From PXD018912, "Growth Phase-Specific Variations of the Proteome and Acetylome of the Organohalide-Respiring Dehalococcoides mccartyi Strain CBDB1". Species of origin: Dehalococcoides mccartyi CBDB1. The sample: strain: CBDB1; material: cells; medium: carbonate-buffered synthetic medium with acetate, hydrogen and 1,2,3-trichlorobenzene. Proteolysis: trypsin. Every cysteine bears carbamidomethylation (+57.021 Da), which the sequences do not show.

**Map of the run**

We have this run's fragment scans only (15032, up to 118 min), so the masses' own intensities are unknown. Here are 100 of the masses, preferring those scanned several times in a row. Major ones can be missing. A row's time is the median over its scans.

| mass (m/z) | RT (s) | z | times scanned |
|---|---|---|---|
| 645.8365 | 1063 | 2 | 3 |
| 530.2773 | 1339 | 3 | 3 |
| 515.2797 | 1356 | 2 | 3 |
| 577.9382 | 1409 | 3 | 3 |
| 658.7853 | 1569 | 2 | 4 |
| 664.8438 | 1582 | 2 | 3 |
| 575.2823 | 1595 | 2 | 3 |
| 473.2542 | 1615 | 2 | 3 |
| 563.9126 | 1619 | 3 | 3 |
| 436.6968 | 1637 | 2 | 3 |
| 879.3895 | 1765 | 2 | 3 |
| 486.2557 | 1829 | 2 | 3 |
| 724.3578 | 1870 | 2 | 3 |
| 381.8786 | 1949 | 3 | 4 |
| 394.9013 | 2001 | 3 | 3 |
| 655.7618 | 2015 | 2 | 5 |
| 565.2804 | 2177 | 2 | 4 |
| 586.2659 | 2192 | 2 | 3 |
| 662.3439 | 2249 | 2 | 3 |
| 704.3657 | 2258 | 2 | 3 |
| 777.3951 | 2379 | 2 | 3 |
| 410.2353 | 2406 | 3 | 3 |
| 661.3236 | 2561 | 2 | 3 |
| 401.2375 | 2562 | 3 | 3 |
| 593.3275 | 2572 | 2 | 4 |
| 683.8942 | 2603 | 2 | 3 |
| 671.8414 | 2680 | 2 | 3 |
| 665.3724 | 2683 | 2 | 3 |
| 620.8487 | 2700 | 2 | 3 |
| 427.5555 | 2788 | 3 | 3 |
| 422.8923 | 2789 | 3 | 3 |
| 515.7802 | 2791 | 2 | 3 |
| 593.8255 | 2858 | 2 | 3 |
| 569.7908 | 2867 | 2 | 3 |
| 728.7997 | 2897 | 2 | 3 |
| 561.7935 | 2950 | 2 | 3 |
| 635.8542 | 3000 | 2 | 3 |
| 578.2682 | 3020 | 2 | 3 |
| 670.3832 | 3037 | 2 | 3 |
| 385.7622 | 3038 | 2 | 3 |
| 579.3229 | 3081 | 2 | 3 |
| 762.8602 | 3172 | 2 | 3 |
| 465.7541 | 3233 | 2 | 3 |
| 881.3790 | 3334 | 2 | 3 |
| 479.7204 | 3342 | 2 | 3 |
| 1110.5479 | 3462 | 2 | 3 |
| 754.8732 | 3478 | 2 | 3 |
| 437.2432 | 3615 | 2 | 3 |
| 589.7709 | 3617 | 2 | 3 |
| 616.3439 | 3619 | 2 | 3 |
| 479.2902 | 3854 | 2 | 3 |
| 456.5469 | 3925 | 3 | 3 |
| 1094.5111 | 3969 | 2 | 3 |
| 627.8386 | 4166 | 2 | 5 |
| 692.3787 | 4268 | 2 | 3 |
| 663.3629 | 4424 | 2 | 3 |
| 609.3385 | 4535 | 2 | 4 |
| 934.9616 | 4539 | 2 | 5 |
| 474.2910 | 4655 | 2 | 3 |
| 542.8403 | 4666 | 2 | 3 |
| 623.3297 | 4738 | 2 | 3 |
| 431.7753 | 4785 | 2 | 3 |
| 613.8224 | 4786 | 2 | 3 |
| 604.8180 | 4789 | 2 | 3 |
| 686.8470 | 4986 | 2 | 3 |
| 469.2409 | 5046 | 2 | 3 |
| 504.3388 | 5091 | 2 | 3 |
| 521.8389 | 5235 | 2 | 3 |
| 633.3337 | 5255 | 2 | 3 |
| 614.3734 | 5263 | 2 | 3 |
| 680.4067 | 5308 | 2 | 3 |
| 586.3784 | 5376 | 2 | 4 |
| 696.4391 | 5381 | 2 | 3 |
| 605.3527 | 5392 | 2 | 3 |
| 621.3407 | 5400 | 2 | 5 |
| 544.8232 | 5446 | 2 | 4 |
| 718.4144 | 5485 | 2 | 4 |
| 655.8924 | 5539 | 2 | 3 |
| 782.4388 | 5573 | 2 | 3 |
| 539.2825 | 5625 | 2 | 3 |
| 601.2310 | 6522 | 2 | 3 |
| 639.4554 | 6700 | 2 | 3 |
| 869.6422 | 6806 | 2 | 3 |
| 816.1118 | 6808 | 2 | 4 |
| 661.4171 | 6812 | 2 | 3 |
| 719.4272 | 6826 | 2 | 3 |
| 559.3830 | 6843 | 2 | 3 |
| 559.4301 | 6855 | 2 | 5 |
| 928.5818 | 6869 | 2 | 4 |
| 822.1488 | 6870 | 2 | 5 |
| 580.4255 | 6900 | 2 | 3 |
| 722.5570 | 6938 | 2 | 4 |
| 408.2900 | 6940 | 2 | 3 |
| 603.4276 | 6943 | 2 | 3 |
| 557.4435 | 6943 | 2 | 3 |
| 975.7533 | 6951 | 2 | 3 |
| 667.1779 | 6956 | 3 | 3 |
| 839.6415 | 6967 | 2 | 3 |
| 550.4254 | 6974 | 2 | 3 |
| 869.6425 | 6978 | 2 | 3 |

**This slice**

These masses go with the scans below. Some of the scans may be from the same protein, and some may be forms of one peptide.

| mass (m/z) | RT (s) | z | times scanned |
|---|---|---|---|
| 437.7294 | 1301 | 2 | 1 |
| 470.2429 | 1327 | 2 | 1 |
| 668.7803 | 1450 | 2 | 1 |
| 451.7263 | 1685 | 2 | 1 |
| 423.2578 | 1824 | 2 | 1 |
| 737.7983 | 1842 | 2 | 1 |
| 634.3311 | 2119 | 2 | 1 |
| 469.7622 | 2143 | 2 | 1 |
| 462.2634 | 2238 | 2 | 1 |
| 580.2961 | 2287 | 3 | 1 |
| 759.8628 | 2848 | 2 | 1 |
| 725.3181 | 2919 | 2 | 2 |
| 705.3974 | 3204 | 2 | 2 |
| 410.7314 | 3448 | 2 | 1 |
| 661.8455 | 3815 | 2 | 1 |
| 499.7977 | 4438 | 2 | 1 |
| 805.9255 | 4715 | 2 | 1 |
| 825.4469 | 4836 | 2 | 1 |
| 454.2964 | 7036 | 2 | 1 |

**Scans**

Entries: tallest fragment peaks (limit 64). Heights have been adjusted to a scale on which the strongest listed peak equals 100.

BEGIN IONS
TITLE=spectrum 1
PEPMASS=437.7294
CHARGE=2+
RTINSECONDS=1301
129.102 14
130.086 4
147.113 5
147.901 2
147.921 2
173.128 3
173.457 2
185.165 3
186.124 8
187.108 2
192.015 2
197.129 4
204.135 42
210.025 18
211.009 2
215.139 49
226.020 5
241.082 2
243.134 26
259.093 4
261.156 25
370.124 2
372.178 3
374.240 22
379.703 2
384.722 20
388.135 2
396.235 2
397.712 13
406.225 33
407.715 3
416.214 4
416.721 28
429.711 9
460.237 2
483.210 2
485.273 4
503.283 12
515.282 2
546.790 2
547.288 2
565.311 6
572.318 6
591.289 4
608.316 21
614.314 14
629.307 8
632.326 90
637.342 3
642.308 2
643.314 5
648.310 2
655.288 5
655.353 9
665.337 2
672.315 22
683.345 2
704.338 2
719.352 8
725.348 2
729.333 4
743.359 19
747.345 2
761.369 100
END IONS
Best match: IEEELGGK
Estimated confidence: 98%
From: Enolase (eno, Q3ZX11)
Fragment ions: 129.102 is y1-H2O, 130.086 is y1-NH3, 147.113 is y1, 186.124 is y2-H2O, 187.108 is y2-NH3, 204.135 is y2, 215.139 is a2, 241.082 is internal EE-H2O, 243.134 is b2, 259.093 is internal EE, 261.156 is y3, 370.124 is internal EEE-H2O, 372.178 is b3, 374.240 is y4, 388.135 is internal EEE, 483.210 is b4-H2O, 485.273 is y5-H2O, 503.283 is y5, 632.326 is y6, 743.359 is y7-H2O, 761.369 is y7

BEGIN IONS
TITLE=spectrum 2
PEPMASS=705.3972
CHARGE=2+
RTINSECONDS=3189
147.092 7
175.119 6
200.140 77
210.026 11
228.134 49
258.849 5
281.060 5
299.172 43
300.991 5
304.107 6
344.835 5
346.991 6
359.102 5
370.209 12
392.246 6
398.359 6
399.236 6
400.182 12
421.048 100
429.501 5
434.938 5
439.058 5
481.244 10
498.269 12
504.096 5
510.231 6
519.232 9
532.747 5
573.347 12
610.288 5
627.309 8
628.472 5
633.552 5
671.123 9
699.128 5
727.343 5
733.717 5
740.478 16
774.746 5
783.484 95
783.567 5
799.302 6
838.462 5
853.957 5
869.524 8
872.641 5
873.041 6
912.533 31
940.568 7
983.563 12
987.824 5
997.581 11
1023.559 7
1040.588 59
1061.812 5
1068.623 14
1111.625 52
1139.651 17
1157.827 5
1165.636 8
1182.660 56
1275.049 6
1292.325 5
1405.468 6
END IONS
Best match: unknown

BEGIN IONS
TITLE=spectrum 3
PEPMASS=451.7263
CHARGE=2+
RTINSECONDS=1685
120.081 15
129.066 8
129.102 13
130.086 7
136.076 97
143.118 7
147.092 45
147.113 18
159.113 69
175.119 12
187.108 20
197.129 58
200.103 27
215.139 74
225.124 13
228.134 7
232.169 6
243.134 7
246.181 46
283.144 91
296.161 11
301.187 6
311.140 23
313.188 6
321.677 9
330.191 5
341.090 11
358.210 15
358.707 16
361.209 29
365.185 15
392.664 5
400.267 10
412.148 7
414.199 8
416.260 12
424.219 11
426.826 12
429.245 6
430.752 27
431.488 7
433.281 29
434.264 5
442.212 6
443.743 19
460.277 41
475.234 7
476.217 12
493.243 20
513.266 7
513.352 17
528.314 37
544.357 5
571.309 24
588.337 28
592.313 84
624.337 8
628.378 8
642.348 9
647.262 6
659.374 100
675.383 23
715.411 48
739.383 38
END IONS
Best match: YFVQM[+15.9949]AK
Estimated confidence: 95%
From: Pyridoxal 5'-phosphate synthase subunit PdxT (pdxT, Q3ZX06)
Fragment ions: 120.081 is imm. F, 129.102 is y1-H2O, 130.086 is y1-NH3, 136.076 is imm. Y, 147.113 is y1, 283.144 is a2, 301.187 is y3-CH4SO, 311.140 is b2, 365.185 is y3, 429.245 is y4-CH4SO, 475.234 is y4-H2O, 476.217 is y4-NH3, 493.243 is y4, 528.314 is y5-CH4SO, 592.313 is y5, 675.383 is y6-CH4SO, 739.383 is y6
Likely also present: EIAQVDVK, 2+, precursor 451.25. Ions: 243.134 is b2, 246.181 is y2, 361.209 is y3, 460.277 is y4, 588.337 is y5, 659.374 is y6

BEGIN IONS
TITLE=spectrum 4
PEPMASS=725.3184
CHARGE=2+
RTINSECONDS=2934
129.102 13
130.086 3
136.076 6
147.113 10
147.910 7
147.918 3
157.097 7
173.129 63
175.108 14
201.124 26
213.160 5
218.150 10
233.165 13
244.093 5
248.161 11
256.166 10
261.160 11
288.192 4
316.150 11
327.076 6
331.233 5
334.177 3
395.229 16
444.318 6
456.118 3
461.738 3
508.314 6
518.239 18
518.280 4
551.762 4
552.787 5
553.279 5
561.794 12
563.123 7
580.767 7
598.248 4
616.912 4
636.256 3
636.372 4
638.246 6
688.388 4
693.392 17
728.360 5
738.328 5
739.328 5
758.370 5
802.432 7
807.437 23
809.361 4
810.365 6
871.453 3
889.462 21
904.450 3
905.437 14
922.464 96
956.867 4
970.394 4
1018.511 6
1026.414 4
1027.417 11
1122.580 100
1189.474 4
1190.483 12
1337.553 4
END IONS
Best match: IFYGCAGYPNCK
Estimated confidence: 90%
From: DNA topoisomerase 1 (topA, A0A916KM91)
Fragment ions: 129.102 is y1-H2O, 130.086 is y1-NH3, 136.076 is imm. Y, 147.113 is y1, 233.165 is a2, 261.160 is b2, 518.239 is y4, 738.328 is y6, 809.361 is y7, 1026.414 is y9, 1189.474 is y10

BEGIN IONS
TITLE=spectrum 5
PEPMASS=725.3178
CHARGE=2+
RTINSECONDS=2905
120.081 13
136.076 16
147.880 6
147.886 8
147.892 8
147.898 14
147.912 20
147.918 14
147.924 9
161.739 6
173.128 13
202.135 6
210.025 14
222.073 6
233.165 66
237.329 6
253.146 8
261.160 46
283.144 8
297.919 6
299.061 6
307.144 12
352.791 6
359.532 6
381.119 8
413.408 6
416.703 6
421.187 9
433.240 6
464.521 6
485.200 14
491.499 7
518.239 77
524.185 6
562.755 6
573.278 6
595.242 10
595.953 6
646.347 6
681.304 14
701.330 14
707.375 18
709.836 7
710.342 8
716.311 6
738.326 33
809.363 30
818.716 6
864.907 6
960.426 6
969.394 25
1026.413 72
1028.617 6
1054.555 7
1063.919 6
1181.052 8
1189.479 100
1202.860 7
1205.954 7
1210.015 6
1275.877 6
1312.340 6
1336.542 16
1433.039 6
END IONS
The same precursor as scan 4 and at about the same time. The peaks in common include that scan's b2, y4, y6, y7, y9 and y10.
Best match: IFYGCAGYPNCK
Estimated confidence: 99%
From: DNA topoisomerase 1 (topA, A0A916KM91)
Fragment ions: 120.081 is imm. F, 136.076 is imm. Y, 233.165 is a2, 261.160 is b2, 307.144 is y2, 421.187 is y3, 485.200 is y8^2, 518.239 is y4, 595.242 is y10^2, 681.304 is y5, 716.311 is precursor-H2O^2, 738.326 is y6, 809.363 is y7, 969.394 is y8, 1026.413 is y9, 1189.479 is y10, 1336.542 is y11

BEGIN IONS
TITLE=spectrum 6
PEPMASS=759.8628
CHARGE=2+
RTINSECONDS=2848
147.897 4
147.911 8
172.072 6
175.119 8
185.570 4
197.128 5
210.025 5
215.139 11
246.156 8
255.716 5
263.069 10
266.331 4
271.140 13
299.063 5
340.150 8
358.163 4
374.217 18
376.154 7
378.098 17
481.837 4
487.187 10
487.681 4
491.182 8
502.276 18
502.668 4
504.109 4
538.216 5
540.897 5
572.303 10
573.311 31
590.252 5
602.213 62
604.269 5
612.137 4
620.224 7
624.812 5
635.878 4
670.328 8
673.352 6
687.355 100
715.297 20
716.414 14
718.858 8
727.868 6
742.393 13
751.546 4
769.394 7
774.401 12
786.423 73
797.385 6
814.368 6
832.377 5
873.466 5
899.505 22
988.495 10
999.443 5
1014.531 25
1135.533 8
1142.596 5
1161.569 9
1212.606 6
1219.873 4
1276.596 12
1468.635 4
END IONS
Best match: ELDM[+15.9949]DLVNAQQAR
Estimated confidence: 99%
From: DNA topoisomerase 1 (topA, A0A916KM91)
Fragment ions: 175.119 is y1, 215.139 is a2, 246.156 is y2, 263.069 is internal DM[+15.9949], 340.150 is b3-H2O, 358.163 is b3, 374.217 is y3, 376.154 is internal LDM[+15.9949], 378.098 is internal DM[+15.9949]D, 487.187 is b4-H2O, 491.182 is internal LDM[+15.9949]D, 502.276 is y4, 573.311 is y5, 602.213 is b5-H2O, 620.224 is b5, 670.328 is y6-NH3, 687.355 is y6, 715.297 is b6-H2O, 727.868 is precursor-CH4SO^2, 769.394 is y7-NH3, 786.423 is y7, 814.368 is b7-H2O, 832.377 is b7, 899.505 is y8, 999.443 is b9-H2O, 1014.531 is y9, 1161.569 is y10, 1212.606 is y11-CH4SO, 1276.596 is y11

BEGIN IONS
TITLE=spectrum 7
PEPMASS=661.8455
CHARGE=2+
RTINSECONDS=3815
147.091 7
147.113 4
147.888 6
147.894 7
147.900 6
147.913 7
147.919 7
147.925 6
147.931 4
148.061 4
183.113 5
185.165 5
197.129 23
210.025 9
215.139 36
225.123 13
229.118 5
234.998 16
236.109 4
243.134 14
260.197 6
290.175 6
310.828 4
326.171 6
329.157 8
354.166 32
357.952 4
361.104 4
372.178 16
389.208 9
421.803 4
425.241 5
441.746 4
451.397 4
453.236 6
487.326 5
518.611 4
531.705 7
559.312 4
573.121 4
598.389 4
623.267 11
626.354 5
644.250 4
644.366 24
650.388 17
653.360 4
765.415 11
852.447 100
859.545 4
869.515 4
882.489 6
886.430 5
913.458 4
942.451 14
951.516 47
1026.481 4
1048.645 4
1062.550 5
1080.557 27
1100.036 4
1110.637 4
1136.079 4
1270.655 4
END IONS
Best match: ELEVSDYQVLK
Estimated confidence: 99%
From: DNA topoisomerase 1 (topA, A0A916KM91)
Fragment ions: 147.113 is y1, 215.139 is a2, 225.123 is b2-H2O, 229.118 is internal EV, 243.134 is b2, 260.197 is y2, 354.166 is b3-H2O, 372.178 is b3, 453.236 is b4-H2O, 487.326 is y4, 650.388 is y5, 765.415 is y6, 852.447 is y7, 951.516 is y8, 1062.550 is y9-H2O, 1080.557 is y9

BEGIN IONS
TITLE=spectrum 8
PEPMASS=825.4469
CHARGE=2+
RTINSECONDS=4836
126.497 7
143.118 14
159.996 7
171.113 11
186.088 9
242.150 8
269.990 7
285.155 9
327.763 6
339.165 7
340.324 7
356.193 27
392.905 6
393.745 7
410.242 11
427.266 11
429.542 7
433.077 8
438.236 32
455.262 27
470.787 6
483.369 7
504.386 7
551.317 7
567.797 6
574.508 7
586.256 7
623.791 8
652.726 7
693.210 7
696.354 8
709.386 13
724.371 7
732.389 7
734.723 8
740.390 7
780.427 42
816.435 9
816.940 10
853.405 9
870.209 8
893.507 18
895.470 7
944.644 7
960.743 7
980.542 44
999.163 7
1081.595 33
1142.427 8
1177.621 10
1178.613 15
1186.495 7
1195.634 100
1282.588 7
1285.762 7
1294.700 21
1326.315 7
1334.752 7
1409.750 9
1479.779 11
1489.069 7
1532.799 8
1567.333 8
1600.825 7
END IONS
Best match: AVANVNTSIASAISGFK
Estimated confidence: 99%
From: Enolase (eno, Q3ZX11)
Fragment ions: 143.118 is a2, 171.113 is b2, 186.088 is internal AN, 242.150 is b3, 285.155 is internal VAN, 339.165 is b4-NH3, 356.193 is b4, 427.266 is a5, 438.236 is y4, 455.262 is b5, 551.317 is y5, 696.354 is y14-NH3^2, 709.386 is y7, 740.390 is y15^2, 780.427 is y8, 816.435 is precursor-H2O^2, 816.940 is precursor-NH3^2, 893.507 is y9, 980.542 is y10, 1081.595 is y11, 1177.621 is y12-H2O, 1178.613 is y12-NH3, 1195.634 is y12, 1294.700 is y13, 1479.779 is y15

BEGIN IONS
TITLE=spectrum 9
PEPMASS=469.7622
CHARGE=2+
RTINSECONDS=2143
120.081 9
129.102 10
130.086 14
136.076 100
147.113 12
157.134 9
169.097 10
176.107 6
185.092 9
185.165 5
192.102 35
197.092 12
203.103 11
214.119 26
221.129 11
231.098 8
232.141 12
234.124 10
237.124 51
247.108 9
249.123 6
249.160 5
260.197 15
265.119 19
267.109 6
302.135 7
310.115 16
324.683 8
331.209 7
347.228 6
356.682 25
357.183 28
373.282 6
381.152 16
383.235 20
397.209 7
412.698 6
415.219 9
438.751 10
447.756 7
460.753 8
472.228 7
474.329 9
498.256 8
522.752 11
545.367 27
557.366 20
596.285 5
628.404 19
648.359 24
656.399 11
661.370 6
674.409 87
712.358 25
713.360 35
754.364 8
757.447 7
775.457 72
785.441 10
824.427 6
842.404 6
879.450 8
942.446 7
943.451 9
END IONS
Best match: YTEATLIK
Estimated confidence: 99%
From: DNA topoisomerase 1 (topA, A0A916KM91)
Fragment ions: 129.102 is y1-H2O, 130.086 is y1-NH3, 136.076 is imm. Y, 147.113 is y1, 203.103 is internal TE-CO, 231.098 is internal TE, 237.124 is a2, 247.108 is b2-H2O, 260.197 is y2, 265.119 is b2, 302.135 is internal TEA, 373.282 is y3, 415.219 is internal EATL, 474.329 is y4, 545.367 is y5, 656.399 is y6-H2O, 674.409 is y6, 757.447 is y7-H2O, 775.457 is y7

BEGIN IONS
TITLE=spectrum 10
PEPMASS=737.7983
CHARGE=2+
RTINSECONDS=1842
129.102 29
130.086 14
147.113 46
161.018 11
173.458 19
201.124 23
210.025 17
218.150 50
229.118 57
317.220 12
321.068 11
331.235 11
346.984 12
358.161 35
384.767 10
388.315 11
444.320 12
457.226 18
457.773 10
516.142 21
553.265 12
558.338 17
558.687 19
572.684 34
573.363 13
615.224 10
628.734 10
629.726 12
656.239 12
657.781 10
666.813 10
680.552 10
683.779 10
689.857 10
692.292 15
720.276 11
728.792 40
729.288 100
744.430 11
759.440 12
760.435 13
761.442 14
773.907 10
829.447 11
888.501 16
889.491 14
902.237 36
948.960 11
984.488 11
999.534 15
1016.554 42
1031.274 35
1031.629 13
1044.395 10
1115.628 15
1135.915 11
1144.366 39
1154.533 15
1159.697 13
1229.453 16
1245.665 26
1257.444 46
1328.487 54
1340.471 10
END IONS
Best match: none found

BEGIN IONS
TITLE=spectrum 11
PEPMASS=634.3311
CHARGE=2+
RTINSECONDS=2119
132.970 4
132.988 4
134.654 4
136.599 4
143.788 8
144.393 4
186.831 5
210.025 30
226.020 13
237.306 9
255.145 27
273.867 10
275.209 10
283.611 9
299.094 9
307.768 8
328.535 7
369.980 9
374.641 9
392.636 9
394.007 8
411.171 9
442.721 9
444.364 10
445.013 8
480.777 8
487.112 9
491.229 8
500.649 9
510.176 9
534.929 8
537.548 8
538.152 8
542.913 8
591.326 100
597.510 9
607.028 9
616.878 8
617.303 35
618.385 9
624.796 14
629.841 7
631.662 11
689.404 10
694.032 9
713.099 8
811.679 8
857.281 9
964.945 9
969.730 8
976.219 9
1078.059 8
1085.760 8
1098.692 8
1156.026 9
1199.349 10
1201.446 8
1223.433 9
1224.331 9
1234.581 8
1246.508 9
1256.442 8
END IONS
Best match: unidentified

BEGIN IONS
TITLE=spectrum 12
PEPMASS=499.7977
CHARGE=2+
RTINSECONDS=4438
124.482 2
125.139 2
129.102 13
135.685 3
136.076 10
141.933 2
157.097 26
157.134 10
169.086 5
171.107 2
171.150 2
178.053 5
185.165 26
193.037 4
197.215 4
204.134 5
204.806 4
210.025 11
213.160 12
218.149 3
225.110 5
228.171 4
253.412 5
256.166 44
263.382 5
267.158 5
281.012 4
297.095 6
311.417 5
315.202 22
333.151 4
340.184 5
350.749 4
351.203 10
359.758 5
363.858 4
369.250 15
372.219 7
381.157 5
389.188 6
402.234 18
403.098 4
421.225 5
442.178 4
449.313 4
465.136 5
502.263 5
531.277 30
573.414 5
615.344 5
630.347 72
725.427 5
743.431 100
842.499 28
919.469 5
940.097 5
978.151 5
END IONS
Best match: [+43.0058]-LVIVESPAK
Estimated confidence: 85%
Alternatives: none of these, probability 15%
From: DNA topoisomerase 1 (topA, A0A916KM91)
Fragment ions: 129.102 is a1, 157.097 is b1, 185.165 is internal VI-CO, 213.160 is internal VI, 218.149 is y2, 228.171 is a2, 256.166 is b2, 315.202 is y3, 369.250 is b3, 372.219 is y7^2, 402.234 is y4, 531.277 is y5, 630.347 is y6, 743.431 is y7, 842.499 is y8

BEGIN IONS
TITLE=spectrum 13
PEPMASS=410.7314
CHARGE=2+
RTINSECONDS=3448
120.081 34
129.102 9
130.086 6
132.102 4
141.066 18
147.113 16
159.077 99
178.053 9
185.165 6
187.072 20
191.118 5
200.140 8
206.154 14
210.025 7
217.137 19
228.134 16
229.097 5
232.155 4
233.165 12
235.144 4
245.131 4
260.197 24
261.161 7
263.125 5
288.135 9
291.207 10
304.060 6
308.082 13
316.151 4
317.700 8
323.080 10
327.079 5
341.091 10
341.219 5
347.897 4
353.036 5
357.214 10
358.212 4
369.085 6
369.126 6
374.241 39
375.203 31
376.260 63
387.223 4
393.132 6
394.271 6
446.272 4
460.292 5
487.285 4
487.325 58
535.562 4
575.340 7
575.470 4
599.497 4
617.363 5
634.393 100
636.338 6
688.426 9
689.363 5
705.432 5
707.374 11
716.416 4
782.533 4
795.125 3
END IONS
Best match: DAFLNLK
Estimated confidence: 99%
From: Enolase (eno, Q3ZX11)
Fragment ions: 120.081 is imm. F, 129.102 is y1-H2O, 130.086 is y1-NH3, 147.113 is y1, 159.077 is a2, 187.072 is b2, 200.140 is internal LN-CO, 228.134 is internal LN, 233.165 is internal FL-CO, 260.197 is y2, 261.161 is internal FL, 317.700 is y5^2, 341.219 is internal LNL, 357.214 is y3-NH3, 374.241 is y3, 375.203 is internal FLN, 487.325 is y4, 617.363 is y5-NH3, 634.393 is y5, 705.432 is y6

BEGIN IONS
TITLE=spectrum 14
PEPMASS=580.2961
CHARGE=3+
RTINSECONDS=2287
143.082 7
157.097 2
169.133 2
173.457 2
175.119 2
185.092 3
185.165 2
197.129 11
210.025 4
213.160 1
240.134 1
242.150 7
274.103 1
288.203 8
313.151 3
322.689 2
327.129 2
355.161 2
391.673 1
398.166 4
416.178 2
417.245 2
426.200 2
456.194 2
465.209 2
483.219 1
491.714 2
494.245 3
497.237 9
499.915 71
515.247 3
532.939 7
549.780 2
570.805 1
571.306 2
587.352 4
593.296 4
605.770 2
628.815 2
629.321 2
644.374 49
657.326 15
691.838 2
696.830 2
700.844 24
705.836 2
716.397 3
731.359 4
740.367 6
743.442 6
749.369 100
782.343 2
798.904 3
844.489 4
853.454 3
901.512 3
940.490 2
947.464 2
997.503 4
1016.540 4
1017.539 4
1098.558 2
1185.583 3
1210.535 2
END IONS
Best match: AAVPSGASTGSHEAVELR
Estimated confidence: 99%
From: Enolase (eno, Q3ZX11)
Fragment ions: 143.082 is b2, 157.097 is internal PS-CO, 169.133 is internal VP-CO, 175.119 is y1, 185.092 is internal PS, 197.129 is internal VP, 242.150 is b3, 288.203 is y2, 313.151 is internal PSGA, 417.245 is y3, 499.915 is y15^3, 532.939 is y16^3, 549.780 is y10^2, 587.352 is y5, 593.296 is y11^2, 628.815 is y12^2, 629.321 is y12^2 M+1, 657.326 is y13^2, 691.838 is y14-H2O^2, 700.844 is y14^2, 716.397 is y6, 740.367 is y15-H2O^2, 749.369 is y15^2, 798.904 is y16^2, 853.454 is y7, 940.490 is y8, 997.503 is y9, 1098.558 is y10, 1185.583 is y11
Likely also present: AADGTVPTITGR, 2+, precursor 579.81. Ions: 416.178 is b5, 515.247 is b6, 644.374 is y6, 743.442 is y7, 844.489 is y8, 901.512 is y9, 1016.540 is y10

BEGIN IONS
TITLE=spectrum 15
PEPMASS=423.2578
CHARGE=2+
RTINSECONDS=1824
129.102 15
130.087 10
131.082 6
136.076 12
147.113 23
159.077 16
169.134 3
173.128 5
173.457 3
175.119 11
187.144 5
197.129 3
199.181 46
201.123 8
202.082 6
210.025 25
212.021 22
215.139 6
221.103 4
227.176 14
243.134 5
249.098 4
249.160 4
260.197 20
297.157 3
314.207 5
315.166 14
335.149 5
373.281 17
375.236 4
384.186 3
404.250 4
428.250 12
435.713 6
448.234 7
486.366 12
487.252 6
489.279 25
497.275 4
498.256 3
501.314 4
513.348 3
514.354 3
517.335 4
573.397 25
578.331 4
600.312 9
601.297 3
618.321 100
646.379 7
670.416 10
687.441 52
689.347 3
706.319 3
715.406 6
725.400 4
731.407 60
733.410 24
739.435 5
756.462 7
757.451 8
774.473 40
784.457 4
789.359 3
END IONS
Best match: ASNSILIK
Estimated confidence: 99%
From: Enolase (eno, Q3ZX11)
Fragment ions: 129.102 is y1-H2O, 130.087 is y1-NH3, 131.082 is a2, 147.113 is y1, 159.077 is b2, 260.197 is y2, 297.157 is internal NSI-H2O, 314.207 is internal SIL, 315.166 is internal NSI, 373.281 is y3, 428.250 is internal NSIL, 486.366 is y4, 573.397 is y5, 670.416 is y6-NH3, 687.441 is y6, 756.462 is y7-H2O, 757.451 is y7-NH3, 774.473 is y7

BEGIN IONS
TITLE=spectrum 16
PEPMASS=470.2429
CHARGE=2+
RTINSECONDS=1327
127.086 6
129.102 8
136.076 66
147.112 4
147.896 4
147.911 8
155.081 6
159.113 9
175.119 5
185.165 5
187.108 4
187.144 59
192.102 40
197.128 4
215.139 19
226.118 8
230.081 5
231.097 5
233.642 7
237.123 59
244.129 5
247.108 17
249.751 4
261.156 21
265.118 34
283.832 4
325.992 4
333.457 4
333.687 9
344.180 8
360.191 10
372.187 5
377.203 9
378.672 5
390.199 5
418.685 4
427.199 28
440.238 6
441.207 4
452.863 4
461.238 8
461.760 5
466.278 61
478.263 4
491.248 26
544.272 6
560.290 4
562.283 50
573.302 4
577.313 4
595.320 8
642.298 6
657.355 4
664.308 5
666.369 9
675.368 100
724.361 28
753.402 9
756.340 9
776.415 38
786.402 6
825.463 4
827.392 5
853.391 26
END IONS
Best match: YTLATENK
Estimated confidence: 99%
From: Enolase (eno, Q3ZX11)
Fragment ions: 129.102 is y1-H2O, 136.076 is imm. Y, 147.112 is y1, 187.144 is internal TL-CO, 197.128 is internal TL-H2O, 215.139 is internal TL, 231.097 is internal TE, 237.123 is a2, 244.129 is y2-NH3, 247.108 is b2-H2O, 261.156 is y2, 265.118 is b2, 360.191 is b3-H2O, 372.187 is y3-H2O, 390.199 is y3, 461.238 is precursor-H2O^2, 491.248 is y4, 544.272 is y5-H2O, 562.283 is y5, 657.355 is y6-H2O, 675.368 is y6, 776.415 is y7

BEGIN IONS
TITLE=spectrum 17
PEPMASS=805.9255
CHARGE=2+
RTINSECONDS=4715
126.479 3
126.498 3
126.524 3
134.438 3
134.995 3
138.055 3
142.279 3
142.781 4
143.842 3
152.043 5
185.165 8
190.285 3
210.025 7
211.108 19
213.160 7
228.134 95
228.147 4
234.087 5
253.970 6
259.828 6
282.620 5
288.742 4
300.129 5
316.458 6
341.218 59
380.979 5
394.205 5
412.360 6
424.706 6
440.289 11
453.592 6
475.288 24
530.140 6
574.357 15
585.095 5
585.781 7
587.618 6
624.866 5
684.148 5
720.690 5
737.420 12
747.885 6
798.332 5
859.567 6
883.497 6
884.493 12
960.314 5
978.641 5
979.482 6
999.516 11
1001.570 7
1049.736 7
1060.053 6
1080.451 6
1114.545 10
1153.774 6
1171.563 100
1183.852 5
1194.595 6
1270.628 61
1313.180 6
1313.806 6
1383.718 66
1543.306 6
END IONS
Best match: VQLVGDDFYVTNIK
Estimated confidence: 99%
From: Enolase (eno, Q3ZX11)
Fragment ions: 185.165 is internal LV-CO, 211.108 is b2-NH3, 213.160 is internal LV, 228.134 is b2, 341.218 is b3, 440.289 is b4, 475.288 is y4, 574.357 is y5, 737.420 is y6, 747.885 is y13-NH3^2, 884.493 is y7, 999.516 is y8, 1114.545 is y9, 1171.563 is y10, 1270.628 is y11, 1383.718 is y12

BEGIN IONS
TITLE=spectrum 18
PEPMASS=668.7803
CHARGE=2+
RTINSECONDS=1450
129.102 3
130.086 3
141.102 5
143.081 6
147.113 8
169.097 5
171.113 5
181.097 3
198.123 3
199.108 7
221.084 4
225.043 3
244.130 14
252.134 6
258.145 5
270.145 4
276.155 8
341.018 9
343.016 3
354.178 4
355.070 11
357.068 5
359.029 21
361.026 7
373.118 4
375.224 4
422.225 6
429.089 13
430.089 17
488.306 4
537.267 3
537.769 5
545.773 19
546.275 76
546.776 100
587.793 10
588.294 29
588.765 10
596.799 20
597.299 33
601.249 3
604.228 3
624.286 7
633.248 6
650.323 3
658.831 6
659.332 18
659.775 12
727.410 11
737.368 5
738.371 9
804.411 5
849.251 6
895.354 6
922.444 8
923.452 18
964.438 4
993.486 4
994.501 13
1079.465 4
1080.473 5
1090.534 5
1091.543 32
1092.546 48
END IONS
Best match: CPDCNSDIVEK
Estimated confidence: 90%
From: DNA topoisomerase 1 (topA, A0A916KM91)
Fragment ions: 129.102 is y1-H2O, 130.086 is y1-NH3, 147.113 is y1, 258.145 is y2-H2O, 276.155 is y2, 373.118 is b3, 375.224 is y3, 488.306 is y4, 588.765 is y10^2, 659.775 is precursor-H2O^2, 804.411 is y7, 849.251 is b7, 964.438 is y8, 1079.465 is y9, 1080.473 is y9 M+1
Likely also present: AATPAGQLSDSSTK, 2+, precursor 667.33. Ions: 143.081 is b2, 244.130 is b3, 422.225 is y4, 597.299 is b7, 624.286 is y6, 737.368 is y7, 922.444 is y9, 993.486 is y10, 1090.534 is y11

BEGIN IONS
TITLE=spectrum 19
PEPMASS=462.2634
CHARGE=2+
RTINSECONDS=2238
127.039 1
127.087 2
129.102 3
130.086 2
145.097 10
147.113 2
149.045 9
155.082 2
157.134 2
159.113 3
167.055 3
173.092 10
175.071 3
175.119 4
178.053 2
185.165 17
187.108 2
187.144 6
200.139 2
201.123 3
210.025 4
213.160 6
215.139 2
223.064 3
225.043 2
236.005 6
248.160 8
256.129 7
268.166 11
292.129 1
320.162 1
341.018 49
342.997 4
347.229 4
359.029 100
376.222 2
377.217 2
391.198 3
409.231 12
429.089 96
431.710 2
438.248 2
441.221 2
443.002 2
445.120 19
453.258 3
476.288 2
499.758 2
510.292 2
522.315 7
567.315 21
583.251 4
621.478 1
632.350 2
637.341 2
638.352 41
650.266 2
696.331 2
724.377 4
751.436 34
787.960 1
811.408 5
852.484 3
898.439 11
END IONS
Best match: ATLAGYVTK
Estimated confidence: 99%
From: DNA topoisomerase 1 (topA, A0A916KM91)
Fragment ions: 129.102 is y1-H2O, 130.086 is y1-NH3, 145.097 is a2, 147.113 is y1, 155.082 is b2-H2O, 173.092 is b2, 248.160 is y2, 268.166 is b3-H2O, 292.129 is internal AGY, 320.162 is internal GYV, 347.229 is y3, 376.222 is y7^2, 391.198 is internal AGYV, 453.258 is precursor-H2O^2, 510.292 is y4, 567.315 is y5, 638.352 is y6, 751.436 is y7, 852.484 is y8

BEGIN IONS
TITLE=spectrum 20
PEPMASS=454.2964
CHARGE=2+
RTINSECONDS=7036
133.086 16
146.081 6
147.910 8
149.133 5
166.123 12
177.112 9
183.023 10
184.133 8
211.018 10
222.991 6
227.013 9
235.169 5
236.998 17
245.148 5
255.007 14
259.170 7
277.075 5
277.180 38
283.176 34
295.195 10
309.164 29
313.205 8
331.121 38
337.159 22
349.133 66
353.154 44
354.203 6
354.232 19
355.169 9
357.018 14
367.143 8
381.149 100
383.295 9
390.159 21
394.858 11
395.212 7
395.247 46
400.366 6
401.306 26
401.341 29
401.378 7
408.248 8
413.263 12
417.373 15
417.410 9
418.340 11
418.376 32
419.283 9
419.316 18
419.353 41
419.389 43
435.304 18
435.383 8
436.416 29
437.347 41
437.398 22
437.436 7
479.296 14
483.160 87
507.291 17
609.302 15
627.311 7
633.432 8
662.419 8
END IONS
Best match: not identified

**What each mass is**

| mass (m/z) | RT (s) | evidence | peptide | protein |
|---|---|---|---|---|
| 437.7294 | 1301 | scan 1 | IEEELGGK | eno |
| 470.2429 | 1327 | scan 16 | YTLATENK | eno |
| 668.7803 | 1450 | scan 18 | CPDCNSDIVEK | topA |
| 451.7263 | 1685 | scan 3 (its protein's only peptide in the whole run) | YFVQM[+15.9949]AK | pdxT (rests on one peptide) |
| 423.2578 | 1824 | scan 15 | ASNSILIK | eno |
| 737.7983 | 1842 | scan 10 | not assigned | - |
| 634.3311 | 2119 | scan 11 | not assigned | - |
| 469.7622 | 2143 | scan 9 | YTEATLIK | topA |
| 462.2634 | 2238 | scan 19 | ATLAGYVTK | topA |
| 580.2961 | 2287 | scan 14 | AAVPSGASTGSHEAVELR | eno |
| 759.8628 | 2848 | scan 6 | ELDM[+15.9949]DLVNAQQAR | topA |
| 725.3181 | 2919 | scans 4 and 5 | IFYGCAGYPNCK | topA |
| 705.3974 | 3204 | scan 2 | not assigned | - |
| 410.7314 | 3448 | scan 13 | DAFLNLK | eno |
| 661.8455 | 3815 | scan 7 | ELEVSDYQVLK | topA |
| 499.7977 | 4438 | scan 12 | [+43.0058]-LVIVESPAK | topA |
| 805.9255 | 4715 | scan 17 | VQLVGDDFYVTNIK | eno |
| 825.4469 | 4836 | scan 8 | AVANVNTSIASAISGFK | eno |
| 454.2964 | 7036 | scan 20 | not assigned | - |

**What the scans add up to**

- Scans 1, 8, 13, 14, 15, 16 and 17: 7 peptides of Enolase (eno, Q3ZX11). These scans cover residues 36-53, 68-84, 255-262, 308-321, 331-338, 408-415 and 422-428 of its 428 residues.
- Scans 4, 5, 6, 7, 9, 12, 18 and 19: 7 peptides of DNA topoisomerase 1 (topA, A0A916KM91). These scans cover residues 5-13, 127-139, 208-216, 233-243, 470-477, 633-643 and 650-661 of its 703 residues.